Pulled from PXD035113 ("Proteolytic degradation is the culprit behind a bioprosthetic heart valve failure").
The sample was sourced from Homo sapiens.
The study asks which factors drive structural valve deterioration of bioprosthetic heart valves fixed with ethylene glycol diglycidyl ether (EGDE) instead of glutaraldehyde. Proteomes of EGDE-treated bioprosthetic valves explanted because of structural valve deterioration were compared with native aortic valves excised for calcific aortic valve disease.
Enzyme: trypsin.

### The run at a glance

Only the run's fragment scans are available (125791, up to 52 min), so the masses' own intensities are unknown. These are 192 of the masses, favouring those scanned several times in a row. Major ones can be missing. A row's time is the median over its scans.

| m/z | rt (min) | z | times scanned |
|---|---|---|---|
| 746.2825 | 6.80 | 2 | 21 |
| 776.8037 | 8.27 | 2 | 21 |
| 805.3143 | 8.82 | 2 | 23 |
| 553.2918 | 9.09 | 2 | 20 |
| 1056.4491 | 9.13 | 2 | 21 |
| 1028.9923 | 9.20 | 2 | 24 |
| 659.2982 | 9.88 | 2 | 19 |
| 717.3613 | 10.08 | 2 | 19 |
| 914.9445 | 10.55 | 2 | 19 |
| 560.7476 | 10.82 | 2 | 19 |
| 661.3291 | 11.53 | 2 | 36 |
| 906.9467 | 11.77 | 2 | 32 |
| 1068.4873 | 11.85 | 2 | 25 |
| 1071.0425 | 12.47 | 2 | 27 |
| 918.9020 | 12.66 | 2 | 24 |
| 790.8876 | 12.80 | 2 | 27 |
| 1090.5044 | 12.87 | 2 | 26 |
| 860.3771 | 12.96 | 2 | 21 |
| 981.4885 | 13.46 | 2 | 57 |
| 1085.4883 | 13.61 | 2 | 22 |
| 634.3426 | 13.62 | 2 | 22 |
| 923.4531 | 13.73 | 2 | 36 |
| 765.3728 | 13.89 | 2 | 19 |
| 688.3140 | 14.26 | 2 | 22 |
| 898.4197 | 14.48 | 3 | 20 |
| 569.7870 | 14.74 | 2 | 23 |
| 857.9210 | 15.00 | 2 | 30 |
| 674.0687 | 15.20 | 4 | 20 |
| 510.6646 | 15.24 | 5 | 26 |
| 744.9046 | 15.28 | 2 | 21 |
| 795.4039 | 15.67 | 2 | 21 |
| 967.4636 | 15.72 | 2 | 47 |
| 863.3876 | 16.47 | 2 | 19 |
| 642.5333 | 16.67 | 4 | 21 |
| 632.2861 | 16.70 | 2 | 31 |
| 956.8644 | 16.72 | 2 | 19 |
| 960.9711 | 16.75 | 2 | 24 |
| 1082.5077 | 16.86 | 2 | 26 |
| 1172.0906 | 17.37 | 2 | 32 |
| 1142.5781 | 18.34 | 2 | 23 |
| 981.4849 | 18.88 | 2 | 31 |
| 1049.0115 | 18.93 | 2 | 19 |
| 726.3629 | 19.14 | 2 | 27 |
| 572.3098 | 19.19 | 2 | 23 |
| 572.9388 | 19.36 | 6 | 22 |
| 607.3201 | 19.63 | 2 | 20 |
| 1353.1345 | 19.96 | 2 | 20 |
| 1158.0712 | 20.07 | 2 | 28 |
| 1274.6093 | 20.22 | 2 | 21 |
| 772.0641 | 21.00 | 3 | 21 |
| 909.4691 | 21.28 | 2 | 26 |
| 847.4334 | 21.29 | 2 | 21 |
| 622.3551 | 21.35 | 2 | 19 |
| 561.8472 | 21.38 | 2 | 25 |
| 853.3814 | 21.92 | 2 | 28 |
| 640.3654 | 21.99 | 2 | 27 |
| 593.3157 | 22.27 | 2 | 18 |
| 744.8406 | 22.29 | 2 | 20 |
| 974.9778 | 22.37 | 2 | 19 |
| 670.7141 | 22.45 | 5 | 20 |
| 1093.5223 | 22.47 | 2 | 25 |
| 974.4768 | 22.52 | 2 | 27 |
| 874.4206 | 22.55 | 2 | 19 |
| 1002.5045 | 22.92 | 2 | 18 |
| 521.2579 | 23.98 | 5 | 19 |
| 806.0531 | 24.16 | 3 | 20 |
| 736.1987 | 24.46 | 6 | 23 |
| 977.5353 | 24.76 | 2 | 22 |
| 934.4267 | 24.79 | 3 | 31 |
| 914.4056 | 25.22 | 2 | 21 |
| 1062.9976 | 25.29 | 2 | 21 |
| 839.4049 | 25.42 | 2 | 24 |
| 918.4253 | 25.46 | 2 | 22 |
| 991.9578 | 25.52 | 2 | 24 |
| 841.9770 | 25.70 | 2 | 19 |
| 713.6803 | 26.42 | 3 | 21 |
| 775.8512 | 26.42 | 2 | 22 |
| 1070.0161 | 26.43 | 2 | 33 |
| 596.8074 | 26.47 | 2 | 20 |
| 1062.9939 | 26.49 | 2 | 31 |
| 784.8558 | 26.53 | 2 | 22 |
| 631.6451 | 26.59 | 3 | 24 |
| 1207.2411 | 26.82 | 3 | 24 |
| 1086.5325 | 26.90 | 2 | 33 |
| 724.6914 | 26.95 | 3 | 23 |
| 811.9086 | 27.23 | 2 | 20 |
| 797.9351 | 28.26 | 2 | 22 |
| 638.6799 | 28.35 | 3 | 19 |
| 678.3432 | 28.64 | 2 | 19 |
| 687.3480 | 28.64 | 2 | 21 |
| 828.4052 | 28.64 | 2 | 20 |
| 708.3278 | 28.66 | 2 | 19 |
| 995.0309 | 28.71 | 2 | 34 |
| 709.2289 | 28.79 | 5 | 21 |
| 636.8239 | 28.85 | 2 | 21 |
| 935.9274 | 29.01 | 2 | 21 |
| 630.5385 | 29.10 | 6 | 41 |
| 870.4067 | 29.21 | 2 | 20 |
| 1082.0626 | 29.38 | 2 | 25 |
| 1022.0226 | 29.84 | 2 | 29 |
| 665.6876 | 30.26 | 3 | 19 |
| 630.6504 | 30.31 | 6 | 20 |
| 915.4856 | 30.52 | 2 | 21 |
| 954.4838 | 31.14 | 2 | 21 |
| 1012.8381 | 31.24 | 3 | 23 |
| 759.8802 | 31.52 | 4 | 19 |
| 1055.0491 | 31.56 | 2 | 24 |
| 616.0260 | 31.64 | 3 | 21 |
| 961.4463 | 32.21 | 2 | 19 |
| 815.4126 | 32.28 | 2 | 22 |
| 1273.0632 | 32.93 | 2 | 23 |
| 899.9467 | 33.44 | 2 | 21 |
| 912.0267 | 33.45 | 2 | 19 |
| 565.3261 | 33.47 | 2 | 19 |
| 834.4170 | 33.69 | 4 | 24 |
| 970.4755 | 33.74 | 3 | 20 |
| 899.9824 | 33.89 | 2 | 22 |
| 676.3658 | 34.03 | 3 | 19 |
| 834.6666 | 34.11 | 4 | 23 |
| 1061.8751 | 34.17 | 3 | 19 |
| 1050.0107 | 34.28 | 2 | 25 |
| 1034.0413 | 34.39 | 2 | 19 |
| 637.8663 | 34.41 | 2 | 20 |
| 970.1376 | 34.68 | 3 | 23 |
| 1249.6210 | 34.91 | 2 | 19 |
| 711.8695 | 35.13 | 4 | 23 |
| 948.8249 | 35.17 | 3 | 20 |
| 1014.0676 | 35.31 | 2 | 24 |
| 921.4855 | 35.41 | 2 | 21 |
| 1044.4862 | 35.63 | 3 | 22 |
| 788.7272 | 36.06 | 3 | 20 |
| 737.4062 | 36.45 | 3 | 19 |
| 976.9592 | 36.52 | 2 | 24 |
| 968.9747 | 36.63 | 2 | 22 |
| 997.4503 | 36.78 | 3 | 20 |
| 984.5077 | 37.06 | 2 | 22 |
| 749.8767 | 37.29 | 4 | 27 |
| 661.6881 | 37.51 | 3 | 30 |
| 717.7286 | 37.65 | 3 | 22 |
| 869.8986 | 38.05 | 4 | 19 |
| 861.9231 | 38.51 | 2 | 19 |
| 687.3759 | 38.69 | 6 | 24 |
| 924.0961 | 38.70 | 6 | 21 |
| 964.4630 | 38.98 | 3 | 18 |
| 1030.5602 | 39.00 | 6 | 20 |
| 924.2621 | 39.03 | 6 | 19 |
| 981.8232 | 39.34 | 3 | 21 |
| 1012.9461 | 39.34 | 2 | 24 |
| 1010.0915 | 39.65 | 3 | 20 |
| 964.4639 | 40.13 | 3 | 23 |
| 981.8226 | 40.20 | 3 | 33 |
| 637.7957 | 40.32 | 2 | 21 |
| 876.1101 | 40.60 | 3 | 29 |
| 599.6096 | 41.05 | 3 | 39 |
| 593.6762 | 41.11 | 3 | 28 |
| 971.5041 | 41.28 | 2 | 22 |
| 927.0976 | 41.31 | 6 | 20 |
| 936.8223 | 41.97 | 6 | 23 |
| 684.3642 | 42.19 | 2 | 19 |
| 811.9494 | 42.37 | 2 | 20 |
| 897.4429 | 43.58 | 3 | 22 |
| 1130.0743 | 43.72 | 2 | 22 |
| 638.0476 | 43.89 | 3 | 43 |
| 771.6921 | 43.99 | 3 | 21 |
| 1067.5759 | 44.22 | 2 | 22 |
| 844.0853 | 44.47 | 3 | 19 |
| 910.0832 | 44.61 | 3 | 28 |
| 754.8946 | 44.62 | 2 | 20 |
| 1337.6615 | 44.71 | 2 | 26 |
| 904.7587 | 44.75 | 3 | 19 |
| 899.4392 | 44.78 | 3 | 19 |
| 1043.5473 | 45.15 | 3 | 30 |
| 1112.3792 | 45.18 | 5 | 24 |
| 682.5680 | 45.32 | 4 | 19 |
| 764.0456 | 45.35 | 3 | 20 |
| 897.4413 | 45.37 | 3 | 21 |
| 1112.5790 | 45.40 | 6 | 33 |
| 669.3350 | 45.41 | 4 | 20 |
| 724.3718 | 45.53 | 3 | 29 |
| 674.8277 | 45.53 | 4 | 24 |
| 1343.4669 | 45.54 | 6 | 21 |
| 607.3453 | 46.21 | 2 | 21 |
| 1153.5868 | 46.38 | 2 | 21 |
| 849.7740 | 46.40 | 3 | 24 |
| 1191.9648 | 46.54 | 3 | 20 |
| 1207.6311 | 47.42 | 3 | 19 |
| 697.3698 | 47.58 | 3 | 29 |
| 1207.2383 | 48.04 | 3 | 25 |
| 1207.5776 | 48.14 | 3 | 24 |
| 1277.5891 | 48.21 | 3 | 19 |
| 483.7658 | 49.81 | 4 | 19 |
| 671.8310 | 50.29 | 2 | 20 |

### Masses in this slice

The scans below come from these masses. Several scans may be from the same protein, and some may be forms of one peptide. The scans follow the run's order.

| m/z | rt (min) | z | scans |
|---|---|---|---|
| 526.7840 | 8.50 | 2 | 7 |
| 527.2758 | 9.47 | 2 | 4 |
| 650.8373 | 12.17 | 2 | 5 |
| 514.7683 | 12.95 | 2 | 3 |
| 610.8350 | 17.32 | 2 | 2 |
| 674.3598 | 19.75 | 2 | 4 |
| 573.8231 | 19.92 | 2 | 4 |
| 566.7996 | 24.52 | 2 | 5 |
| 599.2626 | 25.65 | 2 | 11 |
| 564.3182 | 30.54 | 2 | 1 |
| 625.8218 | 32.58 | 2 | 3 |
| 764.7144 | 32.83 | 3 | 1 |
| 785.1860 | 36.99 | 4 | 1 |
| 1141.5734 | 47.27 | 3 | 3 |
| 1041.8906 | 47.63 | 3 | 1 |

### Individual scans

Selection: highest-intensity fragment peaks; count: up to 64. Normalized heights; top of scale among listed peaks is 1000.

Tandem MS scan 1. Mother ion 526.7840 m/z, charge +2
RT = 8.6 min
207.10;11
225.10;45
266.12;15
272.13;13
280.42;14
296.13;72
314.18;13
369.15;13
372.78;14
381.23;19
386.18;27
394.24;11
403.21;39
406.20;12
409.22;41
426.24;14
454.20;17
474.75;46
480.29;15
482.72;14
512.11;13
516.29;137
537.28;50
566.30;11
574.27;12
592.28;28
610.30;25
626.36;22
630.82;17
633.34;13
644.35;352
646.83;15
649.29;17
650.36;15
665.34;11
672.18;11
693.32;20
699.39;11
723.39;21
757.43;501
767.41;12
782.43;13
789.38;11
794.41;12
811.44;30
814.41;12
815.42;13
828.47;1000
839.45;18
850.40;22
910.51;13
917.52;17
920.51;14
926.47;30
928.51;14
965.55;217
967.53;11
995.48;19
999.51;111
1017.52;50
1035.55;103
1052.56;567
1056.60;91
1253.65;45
First choice: SHALQLNNR, 0.99
From: Complement C4-B (C4B, P0C0L5) (or a close relative)
Matched peaks: y7+ 828.47, precursor+ 1052.56, y6+ 757.43, y5+ 644.35, y4+ 516.29, b3+ 296.13, b5+ 537.28, y8-NH3++ 474.75, b2+ 225.10, b4+ 409.22, y3+ 403.21, y7-NH3+ 811.44, y3-NH3+ 386.18, b6+ 650.36, y2-NH3+ 272.13, b6-NH3+ 633.34

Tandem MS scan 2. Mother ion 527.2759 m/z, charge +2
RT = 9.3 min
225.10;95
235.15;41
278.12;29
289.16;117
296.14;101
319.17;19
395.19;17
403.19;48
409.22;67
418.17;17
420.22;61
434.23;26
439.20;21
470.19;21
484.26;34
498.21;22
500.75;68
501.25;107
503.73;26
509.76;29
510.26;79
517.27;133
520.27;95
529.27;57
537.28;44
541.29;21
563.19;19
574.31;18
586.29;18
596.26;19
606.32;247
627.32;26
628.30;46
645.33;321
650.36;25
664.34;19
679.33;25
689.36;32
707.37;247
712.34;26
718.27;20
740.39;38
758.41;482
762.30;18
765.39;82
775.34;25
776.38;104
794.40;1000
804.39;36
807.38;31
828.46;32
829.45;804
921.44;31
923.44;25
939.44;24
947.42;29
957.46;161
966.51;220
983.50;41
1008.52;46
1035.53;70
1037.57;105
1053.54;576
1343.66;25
Compared with scan 1, the neutral mass is about 0.98 Da heavier. Shared peaks include scan 1's b2+, b3+, b4+, b5+ and b6+. Shifted by that mass: that scan's y4+ to 517.27, y5+ to 645.33, y6+ to 758.41, y7+ to 829.45.
First choice: SHALQLN(deam)NR, 0.98
From: Complement C4-B (C4B, P0C0L5) (or a close relative)
Matched peaks: y7+ 829.45, precursor+ 1053.54, y6+ 758.41, y5+ 645.33, y8+ 966.51, y4+ 517.27, y2+ 289.16, b3+ 296.14, b2+ 225.10, b7+ 765.39, b4+ 409.22, y5-NH3+ 628.30, b5+ 537.28, b3-H2O+ 278.12, b6+ 650.36

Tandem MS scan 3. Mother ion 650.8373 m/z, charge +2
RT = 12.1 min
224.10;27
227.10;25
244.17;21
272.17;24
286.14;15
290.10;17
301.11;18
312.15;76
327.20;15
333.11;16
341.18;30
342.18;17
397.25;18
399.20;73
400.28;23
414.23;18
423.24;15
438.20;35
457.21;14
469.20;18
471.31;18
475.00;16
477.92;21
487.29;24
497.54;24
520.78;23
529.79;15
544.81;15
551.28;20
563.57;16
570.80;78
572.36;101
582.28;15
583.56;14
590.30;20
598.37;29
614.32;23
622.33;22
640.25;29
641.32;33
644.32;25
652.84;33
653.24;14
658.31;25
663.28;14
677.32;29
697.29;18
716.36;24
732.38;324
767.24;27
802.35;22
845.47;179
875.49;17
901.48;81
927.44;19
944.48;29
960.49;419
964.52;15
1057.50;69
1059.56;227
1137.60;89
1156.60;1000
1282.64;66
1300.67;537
First choice: GSPVDIC(cam)TAKPR, 0.99
From: Antithrombin-III (SERPINC1, P01008)
Matched peaks: y10+ 1156.60, precursor+ 1300.67, y8+ 960.49, y6+ 732.38, y9+ 1059.56, y7+ 845.47, y5+ 572.36, internal PVD 312.15, b5-H2O+ 438.20, b4+ 341.18, b3-H2O+ 224.10, y2+ 272.17, y11++ 622.33, b6-H2O+ 551.28, y7-H2O++ 414.23, y4+ 471.31, y7++ 423.24

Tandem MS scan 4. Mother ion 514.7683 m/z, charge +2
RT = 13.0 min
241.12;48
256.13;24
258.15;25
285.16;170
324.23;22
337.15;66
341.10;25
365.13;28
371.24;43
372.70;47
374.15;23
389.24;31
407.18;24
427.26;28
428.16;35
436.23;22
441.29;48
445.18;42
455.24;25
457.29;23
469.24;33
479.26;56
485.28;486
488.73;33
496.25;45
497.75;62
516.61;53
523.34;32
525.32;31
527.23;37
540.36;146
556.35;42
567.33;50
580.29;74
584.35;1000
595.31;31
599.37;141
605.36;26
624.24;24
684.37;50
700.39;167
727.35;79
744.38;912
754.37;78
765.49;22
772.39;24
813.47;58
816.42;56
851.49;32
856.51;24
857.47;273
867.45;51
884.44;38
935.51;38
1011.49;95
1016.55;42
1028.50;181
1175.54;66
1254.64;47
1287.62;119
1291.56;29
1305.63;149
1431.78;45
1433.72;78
First choice: unassigned

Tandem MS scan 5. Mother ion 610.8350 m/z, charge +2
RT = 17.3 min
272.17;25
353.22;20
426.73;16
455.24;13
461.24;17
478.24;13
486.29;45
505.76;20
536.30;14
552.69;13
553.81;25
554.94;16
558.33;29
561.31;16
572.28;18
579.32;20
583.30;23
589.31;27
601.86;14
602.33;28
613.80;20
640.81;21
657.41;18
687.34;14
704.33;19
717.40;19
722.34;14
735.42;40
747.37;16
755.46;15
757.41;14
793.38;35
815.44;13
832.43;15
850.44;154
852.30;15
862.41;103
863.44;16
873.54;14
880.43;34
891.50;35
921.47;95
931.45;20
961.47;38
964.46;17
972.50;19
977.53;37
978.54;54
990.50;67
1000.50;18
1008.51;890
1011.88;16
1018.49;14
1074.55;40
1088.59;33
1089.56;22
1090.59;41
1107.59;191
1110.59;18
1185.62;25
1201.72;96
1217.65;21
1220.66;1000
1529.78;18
First choice: LVSAN(deam)RLFGDK, 0.95
From: Antithrombin-III (SERPINC1, P01008)
Matched peaks: precursor+ 1220.66, y9+ 1008.51, y10+ 1107.59, y7+ 850.44, y8+ 921.47, y9-H2O+ 990.50, b10+ 1074.55, y6+ 735.42, precursor-NH3++ 602.33, y10-H2O+ 1089.56, b4-H2O+ 353.22, y5+ 579.32, y6-H2O+ 717.40, y8++ 461.24, y5-H2O+ 561.31, y7-H2O+ 832.43

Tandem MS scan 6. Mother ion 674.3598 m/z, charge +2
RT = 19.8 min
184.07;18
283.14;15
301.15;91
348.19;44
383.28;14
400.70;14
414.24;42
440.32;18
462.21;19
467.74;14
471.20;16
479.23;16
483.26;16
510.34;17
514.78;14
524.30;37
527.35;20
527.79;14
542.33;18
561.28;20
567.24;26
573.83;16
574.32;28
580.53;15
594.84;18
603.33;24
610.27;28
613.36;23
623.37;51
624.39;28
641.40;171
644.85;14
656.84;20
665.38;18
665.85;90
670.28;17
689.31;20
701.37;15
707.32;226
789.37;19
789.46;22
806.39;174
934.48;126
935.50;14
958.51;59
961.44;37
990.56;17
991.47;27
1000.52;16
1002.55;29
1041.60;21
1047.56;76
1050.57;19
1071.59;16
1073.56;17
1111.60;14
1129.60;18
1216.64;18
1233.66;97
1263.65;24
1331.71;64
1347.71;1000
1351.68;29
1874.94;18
First choice: NSVIKVPMMNSK, 0.99
From: Plasma protease C1 inhibitor (SERPING1, P05155)
Matched peaks: precursor+ 1347.71, y6+ 707.32, y7+ 806.39, b6+ 641.40, y8+ 934.48, y11+ 1233.66, b3+ 301.15, precursor-NH3++ 665.85, y9+ 1047.56, y3+ 348.19, b4+ 414.24, y9++ 524.30, y5+ 610.27, y6-H2O+ 689.31, y7-NH3+ 789.37, y4-NH3+ 462.21, b2-H2O+ 184.07, y11-NH3+ 1216.64, internal VIKV 440.32, b5+ 542.33, y10-NH3+ 1129.60, b9+ 1000.52, y4+ 479.23, y10++ 573.83, b3-H2O+ 283.14, y8++ 467.74

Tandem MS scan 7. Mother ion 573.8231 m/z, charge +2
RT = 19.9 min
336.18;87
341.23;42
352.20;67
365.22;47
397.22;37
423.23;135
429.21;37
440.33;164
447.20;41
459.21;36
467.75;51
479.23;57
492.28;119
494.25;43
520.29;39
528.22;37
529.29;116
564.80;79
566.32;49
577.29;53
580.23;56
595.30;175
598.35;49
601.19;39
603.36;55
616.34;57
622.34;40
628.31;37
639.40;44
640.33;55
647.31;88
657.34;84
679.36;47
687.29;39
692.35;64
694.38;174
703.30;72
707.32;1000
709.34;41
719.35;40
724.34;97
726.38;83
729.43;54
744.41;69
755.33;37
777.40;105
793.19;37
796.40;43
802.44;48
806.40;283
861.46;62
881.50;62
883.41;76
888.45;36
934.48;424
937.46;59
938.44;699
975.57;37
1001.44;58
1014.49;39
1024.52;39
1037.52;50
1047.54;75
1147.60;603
Against scan 6, this peptide measures about 201.07 Da lighter. The peaks in common include scan 6's y4+, y6+, y7+, y8+ and y8++. Moved by the same mass: scan 6's b6+ to 440.33 (b4+ here).
First choice: VIKVPMMNSK, 0.60; else other, 0.40
From: Plasma protease C1 inhibitor (SERPING1, P05155), if the peptide is right
Matched peaks: y6+ 707.32, y8+ 934.48, y7+ 806.40, b4+ 440.33, y4+ 479.23, y8++ 467.75, internal VPMM 459.21

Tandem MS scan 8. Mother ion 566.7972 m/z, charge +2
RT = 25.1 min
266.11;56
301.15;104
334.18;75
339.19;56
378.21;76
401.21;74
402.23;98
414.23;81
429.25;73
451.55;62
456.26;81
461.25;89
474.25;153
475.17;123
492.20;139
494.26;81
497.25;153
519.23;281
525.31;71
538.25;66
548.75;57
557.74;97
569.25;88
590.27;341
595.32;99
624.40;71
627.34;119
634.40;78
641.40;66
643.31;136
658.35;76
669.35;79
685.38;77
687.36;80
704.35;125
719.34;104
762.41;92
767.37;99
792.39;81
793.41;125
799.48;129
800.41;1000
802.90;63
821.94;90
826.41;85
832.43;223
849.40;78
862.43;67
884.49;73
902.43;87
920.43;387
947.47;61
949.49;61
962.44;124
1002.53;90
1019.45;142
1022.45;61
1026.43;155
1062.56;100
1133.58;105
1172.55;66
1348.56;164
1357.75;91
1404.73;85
First choice: NSVIKVPMMN, 0.35; else other, 0.65
From: Plasma protease C1 inhibitor (SERPING1, P05155), if the peptide is right
Matched peaks: y7+ 832.43, y4+ 492.20, y4-NH3+ 475.17, b3+ 301.15, y6+ 719.34, b4+ 414.23, b6+ 641.40

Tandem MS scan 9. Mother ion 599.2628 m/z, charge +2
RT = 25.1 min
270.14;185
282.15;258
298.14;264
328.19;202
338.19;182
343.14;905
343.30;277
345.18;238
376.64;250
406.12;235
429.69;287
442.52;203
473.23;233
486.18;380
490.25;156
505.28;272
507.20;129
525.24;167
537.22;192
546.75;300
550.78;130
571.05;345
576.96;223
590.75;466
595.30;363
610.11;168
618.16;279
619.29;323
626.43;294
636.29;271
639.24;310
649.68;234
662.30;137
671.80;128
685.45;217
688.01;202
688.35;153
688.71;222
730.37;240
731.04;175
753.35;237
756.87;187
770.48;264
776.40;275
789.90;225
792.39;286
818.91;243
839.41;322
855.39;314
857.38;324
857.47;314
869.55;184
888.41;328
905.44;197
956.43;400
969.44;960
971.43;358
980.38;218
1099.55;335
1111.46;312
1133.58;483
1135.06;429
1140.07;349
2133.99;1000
First choice: none found

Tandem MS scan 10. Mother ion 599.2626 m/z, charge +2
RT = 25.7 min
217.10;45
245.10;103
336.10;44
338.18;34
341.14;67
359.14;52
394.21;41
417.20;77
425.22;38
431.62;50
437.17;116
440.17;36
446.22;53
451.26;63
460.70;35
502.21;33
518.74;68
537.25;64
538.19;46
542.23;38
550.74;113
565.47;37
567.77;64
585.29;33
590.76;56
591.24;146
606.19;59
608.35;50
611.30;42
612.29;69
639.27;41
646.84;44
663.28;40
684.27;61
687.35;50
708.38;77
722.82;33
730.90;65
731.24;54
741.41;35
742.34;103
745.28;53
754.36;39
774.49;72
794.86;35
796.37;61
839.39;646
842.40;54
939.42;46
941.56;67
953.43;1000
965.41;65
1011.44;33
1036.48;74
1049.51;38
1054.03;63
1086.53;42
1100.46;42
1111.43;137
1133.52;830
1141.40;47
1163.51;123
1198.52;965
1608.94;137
First choice: PM(ox)NPMC(cam)IYR, 0.98
From: Antithrombin-III (SERPINC1, P01008)
Matched peaks: y7+ 953.43, y6+ 839.39, y8++ 550.74, y5+ 742.34, b2+ 245.10, precursor-NH3++ 590.76, b3+ 359.14, a2+ 217.10, y8+ 1100.46, y4+ 611.30, y8-NH3++ 542.23, y2+ 338.18, internal PMC(cam)I 502.21

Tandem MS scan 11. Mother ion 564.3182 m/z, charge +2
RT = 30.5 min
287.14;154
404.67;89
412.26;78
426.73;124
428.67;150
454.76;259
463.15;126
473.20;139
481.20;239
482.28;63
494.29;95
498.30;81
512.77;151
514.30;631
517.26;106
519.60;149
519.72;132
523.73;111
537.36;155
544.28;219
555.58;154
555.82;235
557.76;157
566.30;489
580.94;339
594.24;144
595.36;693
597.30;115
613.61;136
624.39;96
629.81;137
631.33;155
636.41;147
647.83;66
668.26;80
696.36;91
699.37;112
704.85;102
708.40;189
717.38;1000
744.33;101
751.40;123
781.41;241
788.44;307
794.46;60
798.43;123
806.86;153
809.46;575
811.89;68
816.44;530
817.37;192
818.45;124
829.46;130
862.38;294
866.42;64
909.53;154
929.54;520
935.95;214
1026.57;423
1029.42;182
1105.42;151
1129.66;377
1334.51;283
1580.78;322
First choice: TPLVSLDTPGK, 0.99
From: Glyoxalase domain-containing protein 4 (GLOD4, Q9HC38)
Matched peaks: y7+ 717.38, b8-H2O+ 809.46, y8+ 816.44, y9+ 929.54, y10+ 1026.57, precursor-NH3++ 555.82, b7-H2O+ 708.40, y8-H2O+ 798.43, y7-H2O+ 699.37, y5+ 517.26, b5+ 498.30

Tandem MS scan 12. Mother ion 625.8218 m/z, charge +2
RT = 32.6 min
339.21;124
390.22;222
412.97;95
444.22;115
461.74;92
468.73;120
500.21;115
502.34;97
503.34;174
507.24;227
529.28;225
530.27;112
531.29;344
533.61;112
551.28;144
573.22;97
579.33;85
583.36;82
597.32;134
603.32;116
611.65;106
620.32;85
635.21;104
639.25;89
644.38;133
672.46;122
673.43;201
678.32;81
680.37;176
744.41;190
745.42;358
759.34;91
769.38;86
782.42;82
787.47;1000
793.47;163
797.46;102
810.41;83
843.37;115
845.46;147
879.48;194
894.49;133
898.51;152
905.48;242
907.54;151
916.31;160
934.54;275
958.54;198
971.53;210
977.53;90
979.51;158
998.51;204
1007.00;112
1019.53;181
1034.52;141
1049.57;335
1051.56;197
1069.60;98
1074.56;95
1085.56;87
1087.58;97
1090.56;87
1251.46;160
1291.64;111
First choice: YEITTIHNLF, 0.90
From: Heparin cofactor 2 (SERPIND1, P05546)
Matched peaks: b4+ 507.24, y8+ 958.54, y6+ 744.41, y7+ 845.46, y4+ 530.27, y9+ 1087.58, b9+ 1085.56

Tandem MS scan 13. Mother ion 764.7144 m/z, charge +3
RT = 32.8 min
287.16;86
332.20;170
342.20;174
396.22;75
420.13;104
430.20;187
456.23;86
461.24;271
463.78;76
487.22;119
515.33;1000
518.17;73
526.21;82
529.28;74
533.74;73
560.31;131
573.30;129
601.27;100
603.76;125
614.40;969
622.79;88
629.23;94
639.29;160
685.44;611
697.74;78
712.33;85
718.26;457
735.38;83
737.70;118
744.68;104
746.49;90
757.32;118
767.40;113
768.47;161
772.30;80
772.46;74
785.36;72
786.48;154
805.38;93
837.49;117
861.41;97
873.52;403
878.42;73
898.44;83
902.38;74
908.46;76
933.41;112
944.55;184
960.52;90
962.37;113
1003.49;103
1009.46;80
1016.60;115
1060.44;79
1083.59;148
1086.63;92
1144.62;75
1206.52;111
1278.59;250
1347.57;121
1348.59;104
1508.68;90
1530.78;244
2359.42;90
First choice: AFLEVN(deam)EEGSEAAASTAVVIAGR, 0.95
From: Antithrombin-III (SERPINC1, P01008)
Matched peaks: y5+ 515.33, y6+ 614.40, y7+ 685.44, y9+ 873.52, b4+ 461.24, y10+ 944.55, internal LEV 342.20, b3+ 332.20, y8-H2O+ 768.47, y8+ 786.48, b5+ 560.31, b8+ 933.41, b11+ 1206.52, b13+ 1348.59, y12+ 1086.63, b10-NH3+ 1060.44, y10-H2O++ 463.78

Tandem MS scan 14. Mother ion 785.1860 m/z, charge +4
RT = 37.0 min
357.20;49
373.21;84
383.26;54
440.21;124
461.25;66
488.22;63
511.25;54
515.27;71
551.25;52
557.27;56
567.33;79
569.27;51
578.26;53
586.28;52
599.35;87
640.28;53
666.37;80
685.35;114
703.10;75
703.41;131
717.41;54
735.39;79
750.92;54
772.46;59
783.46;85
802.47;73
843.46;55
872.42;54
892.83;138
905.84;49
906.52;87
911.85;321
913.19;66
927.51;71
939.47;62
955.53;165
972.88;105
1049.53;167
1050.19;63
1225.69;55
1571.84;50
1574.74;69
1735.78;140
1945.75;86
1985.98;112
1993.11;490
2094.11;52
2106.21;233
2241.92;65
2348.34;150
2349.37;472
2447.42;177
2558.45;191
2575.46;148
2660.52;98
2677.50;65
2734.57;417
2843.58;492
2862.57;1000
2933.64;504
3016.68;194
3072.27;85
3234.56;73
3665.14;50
First choice: none found

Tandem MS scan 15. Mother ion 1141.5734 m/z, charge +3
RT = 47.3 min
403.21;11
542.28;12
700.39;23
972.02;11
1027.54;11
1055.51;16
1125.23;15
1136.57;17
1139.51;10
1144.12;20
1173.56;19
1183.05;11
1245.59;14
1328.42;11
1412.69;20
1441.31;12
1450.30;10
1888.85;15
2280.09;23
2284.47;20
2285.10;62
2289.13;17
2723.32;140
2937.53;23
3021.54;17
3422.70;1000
First choice: VEKELTPEVLQEWLDELEEMMLVVHMPR, 0.60; else other, 0.40
From: Antithrombin-III (SERPINC1, P01008), if the peptide is right
Matched peaks: precursor+ 3422.70, y22+ 2723.32, y18+ 2285.10, b6+ 700.39, y23++ 1412.69, y3+ 403.21

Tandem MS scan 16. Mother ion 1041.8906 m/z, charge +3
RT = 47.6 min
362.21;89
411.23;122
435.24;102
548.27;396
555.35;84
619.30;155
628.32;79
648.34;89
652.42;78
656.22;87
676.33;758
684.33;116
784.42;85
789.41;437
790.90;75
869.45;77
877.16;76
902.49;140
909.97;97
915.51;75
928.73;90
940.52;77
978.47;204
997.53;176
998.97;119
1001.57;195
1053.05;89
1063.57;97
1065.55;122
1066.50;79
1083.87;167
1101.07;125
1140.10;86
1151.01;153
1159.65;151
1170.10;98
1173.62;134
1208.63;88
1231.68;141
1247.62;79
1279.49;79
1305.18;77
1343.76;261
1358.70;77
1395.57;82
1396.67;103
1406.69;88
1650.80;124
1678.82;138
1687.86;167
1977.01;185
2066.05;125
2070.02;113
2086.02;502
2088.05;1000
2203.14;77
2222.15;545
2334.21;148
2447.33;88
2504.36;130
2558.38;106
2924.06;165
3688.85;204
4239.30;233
First choice: (cam)-KVETNMAFSPFSIASLLTQVLLGAGENTK, 0.20; else K(cam)VETNMAFSPFSIASLLTQVLLGAGENTK, 0.10; else KVE(cam)TNMAFSPFSIASLLTQVLLGAGENTK, 0.05; else other, 0.65
Localization is not certain.
From: Plasma protease C1 inhibitor (SERPING1, P05155), if the peptide is right
Matched peaks (first sequence): y7+ 676.33, b20+ 2222.15, y8+ 789.41, y5+ 548.27, y13+ 1343.76, b8+ 978.47, y10+ 1001.57, b18-H2O+ 1977.01, y6+ 619.30, y9+ 902.49, y23-H2O++ 1173.62, b15-NH3+ 1650.80, b24-H2O+ 2558.38, b12+ 1396.67, b19-H2O++ 1053.05, y3+ 362.21, y25++ 1305.18, b14++ 790.90

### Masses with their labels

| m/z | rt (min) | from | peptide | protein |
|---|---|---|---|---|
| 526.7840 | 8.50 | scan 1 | SHALQLNNR | C4B (or a close relative) |
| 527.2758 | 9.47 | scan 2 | SHALQLN(deam)NR | C4B (or a close relative) |
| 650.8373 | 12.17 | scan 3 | GSPVDIC(cam)TAKPR | SERPINC1 |
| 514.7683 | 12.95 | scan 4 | unknown | - |
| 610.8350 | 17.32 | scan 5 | LVSAN(deam)RLFGDK | SERPINC1 |
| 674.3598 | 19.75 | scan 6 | NSVIKVPMMNSK | SERPING1 |
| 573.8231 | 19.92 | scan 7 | VIKVPMMNSK (uncertain) | SERPING1, if the peptide is right |
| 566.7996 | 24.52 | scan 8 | NSVIKVPMMN (only a guess) | SERPING1, if the peptide is right |
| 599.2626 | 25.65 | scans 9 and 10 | PM(ox)NPMC(cam)IYR | SERPINC1 |
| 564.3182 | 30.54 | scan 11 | TPLVSLDTPGK | GLOD4 |
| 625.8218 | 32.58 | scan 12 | YEITTIHNLF | SERPIND1 |
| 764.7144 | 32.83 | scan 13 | AFLEVN(deam)EEGSEAAASTAVVIAGR | SERPINC1 |
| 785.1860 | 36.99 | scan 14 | unknown | - |
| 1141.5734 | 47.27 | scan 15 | VEKELTPEVLQEWLDELEEMMLVVHMPR (uncertain) | SERPINC1, if the peptide is right |
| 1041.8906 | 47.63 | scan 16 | (cam)-KVETNMAFSPFSIASLLTQVLLGAGENTK (only a guess) | SERPING1, if the peptide is right |

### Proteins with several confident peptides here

- Scans 3, 5, 10 and 13: 4 peptides of Antithrombin-III (SERPINC1, P01008). These scans cover residues 34-45, 48-56, 172-182 and 403-425 of its 464 residues. Scan 15 may belong here too.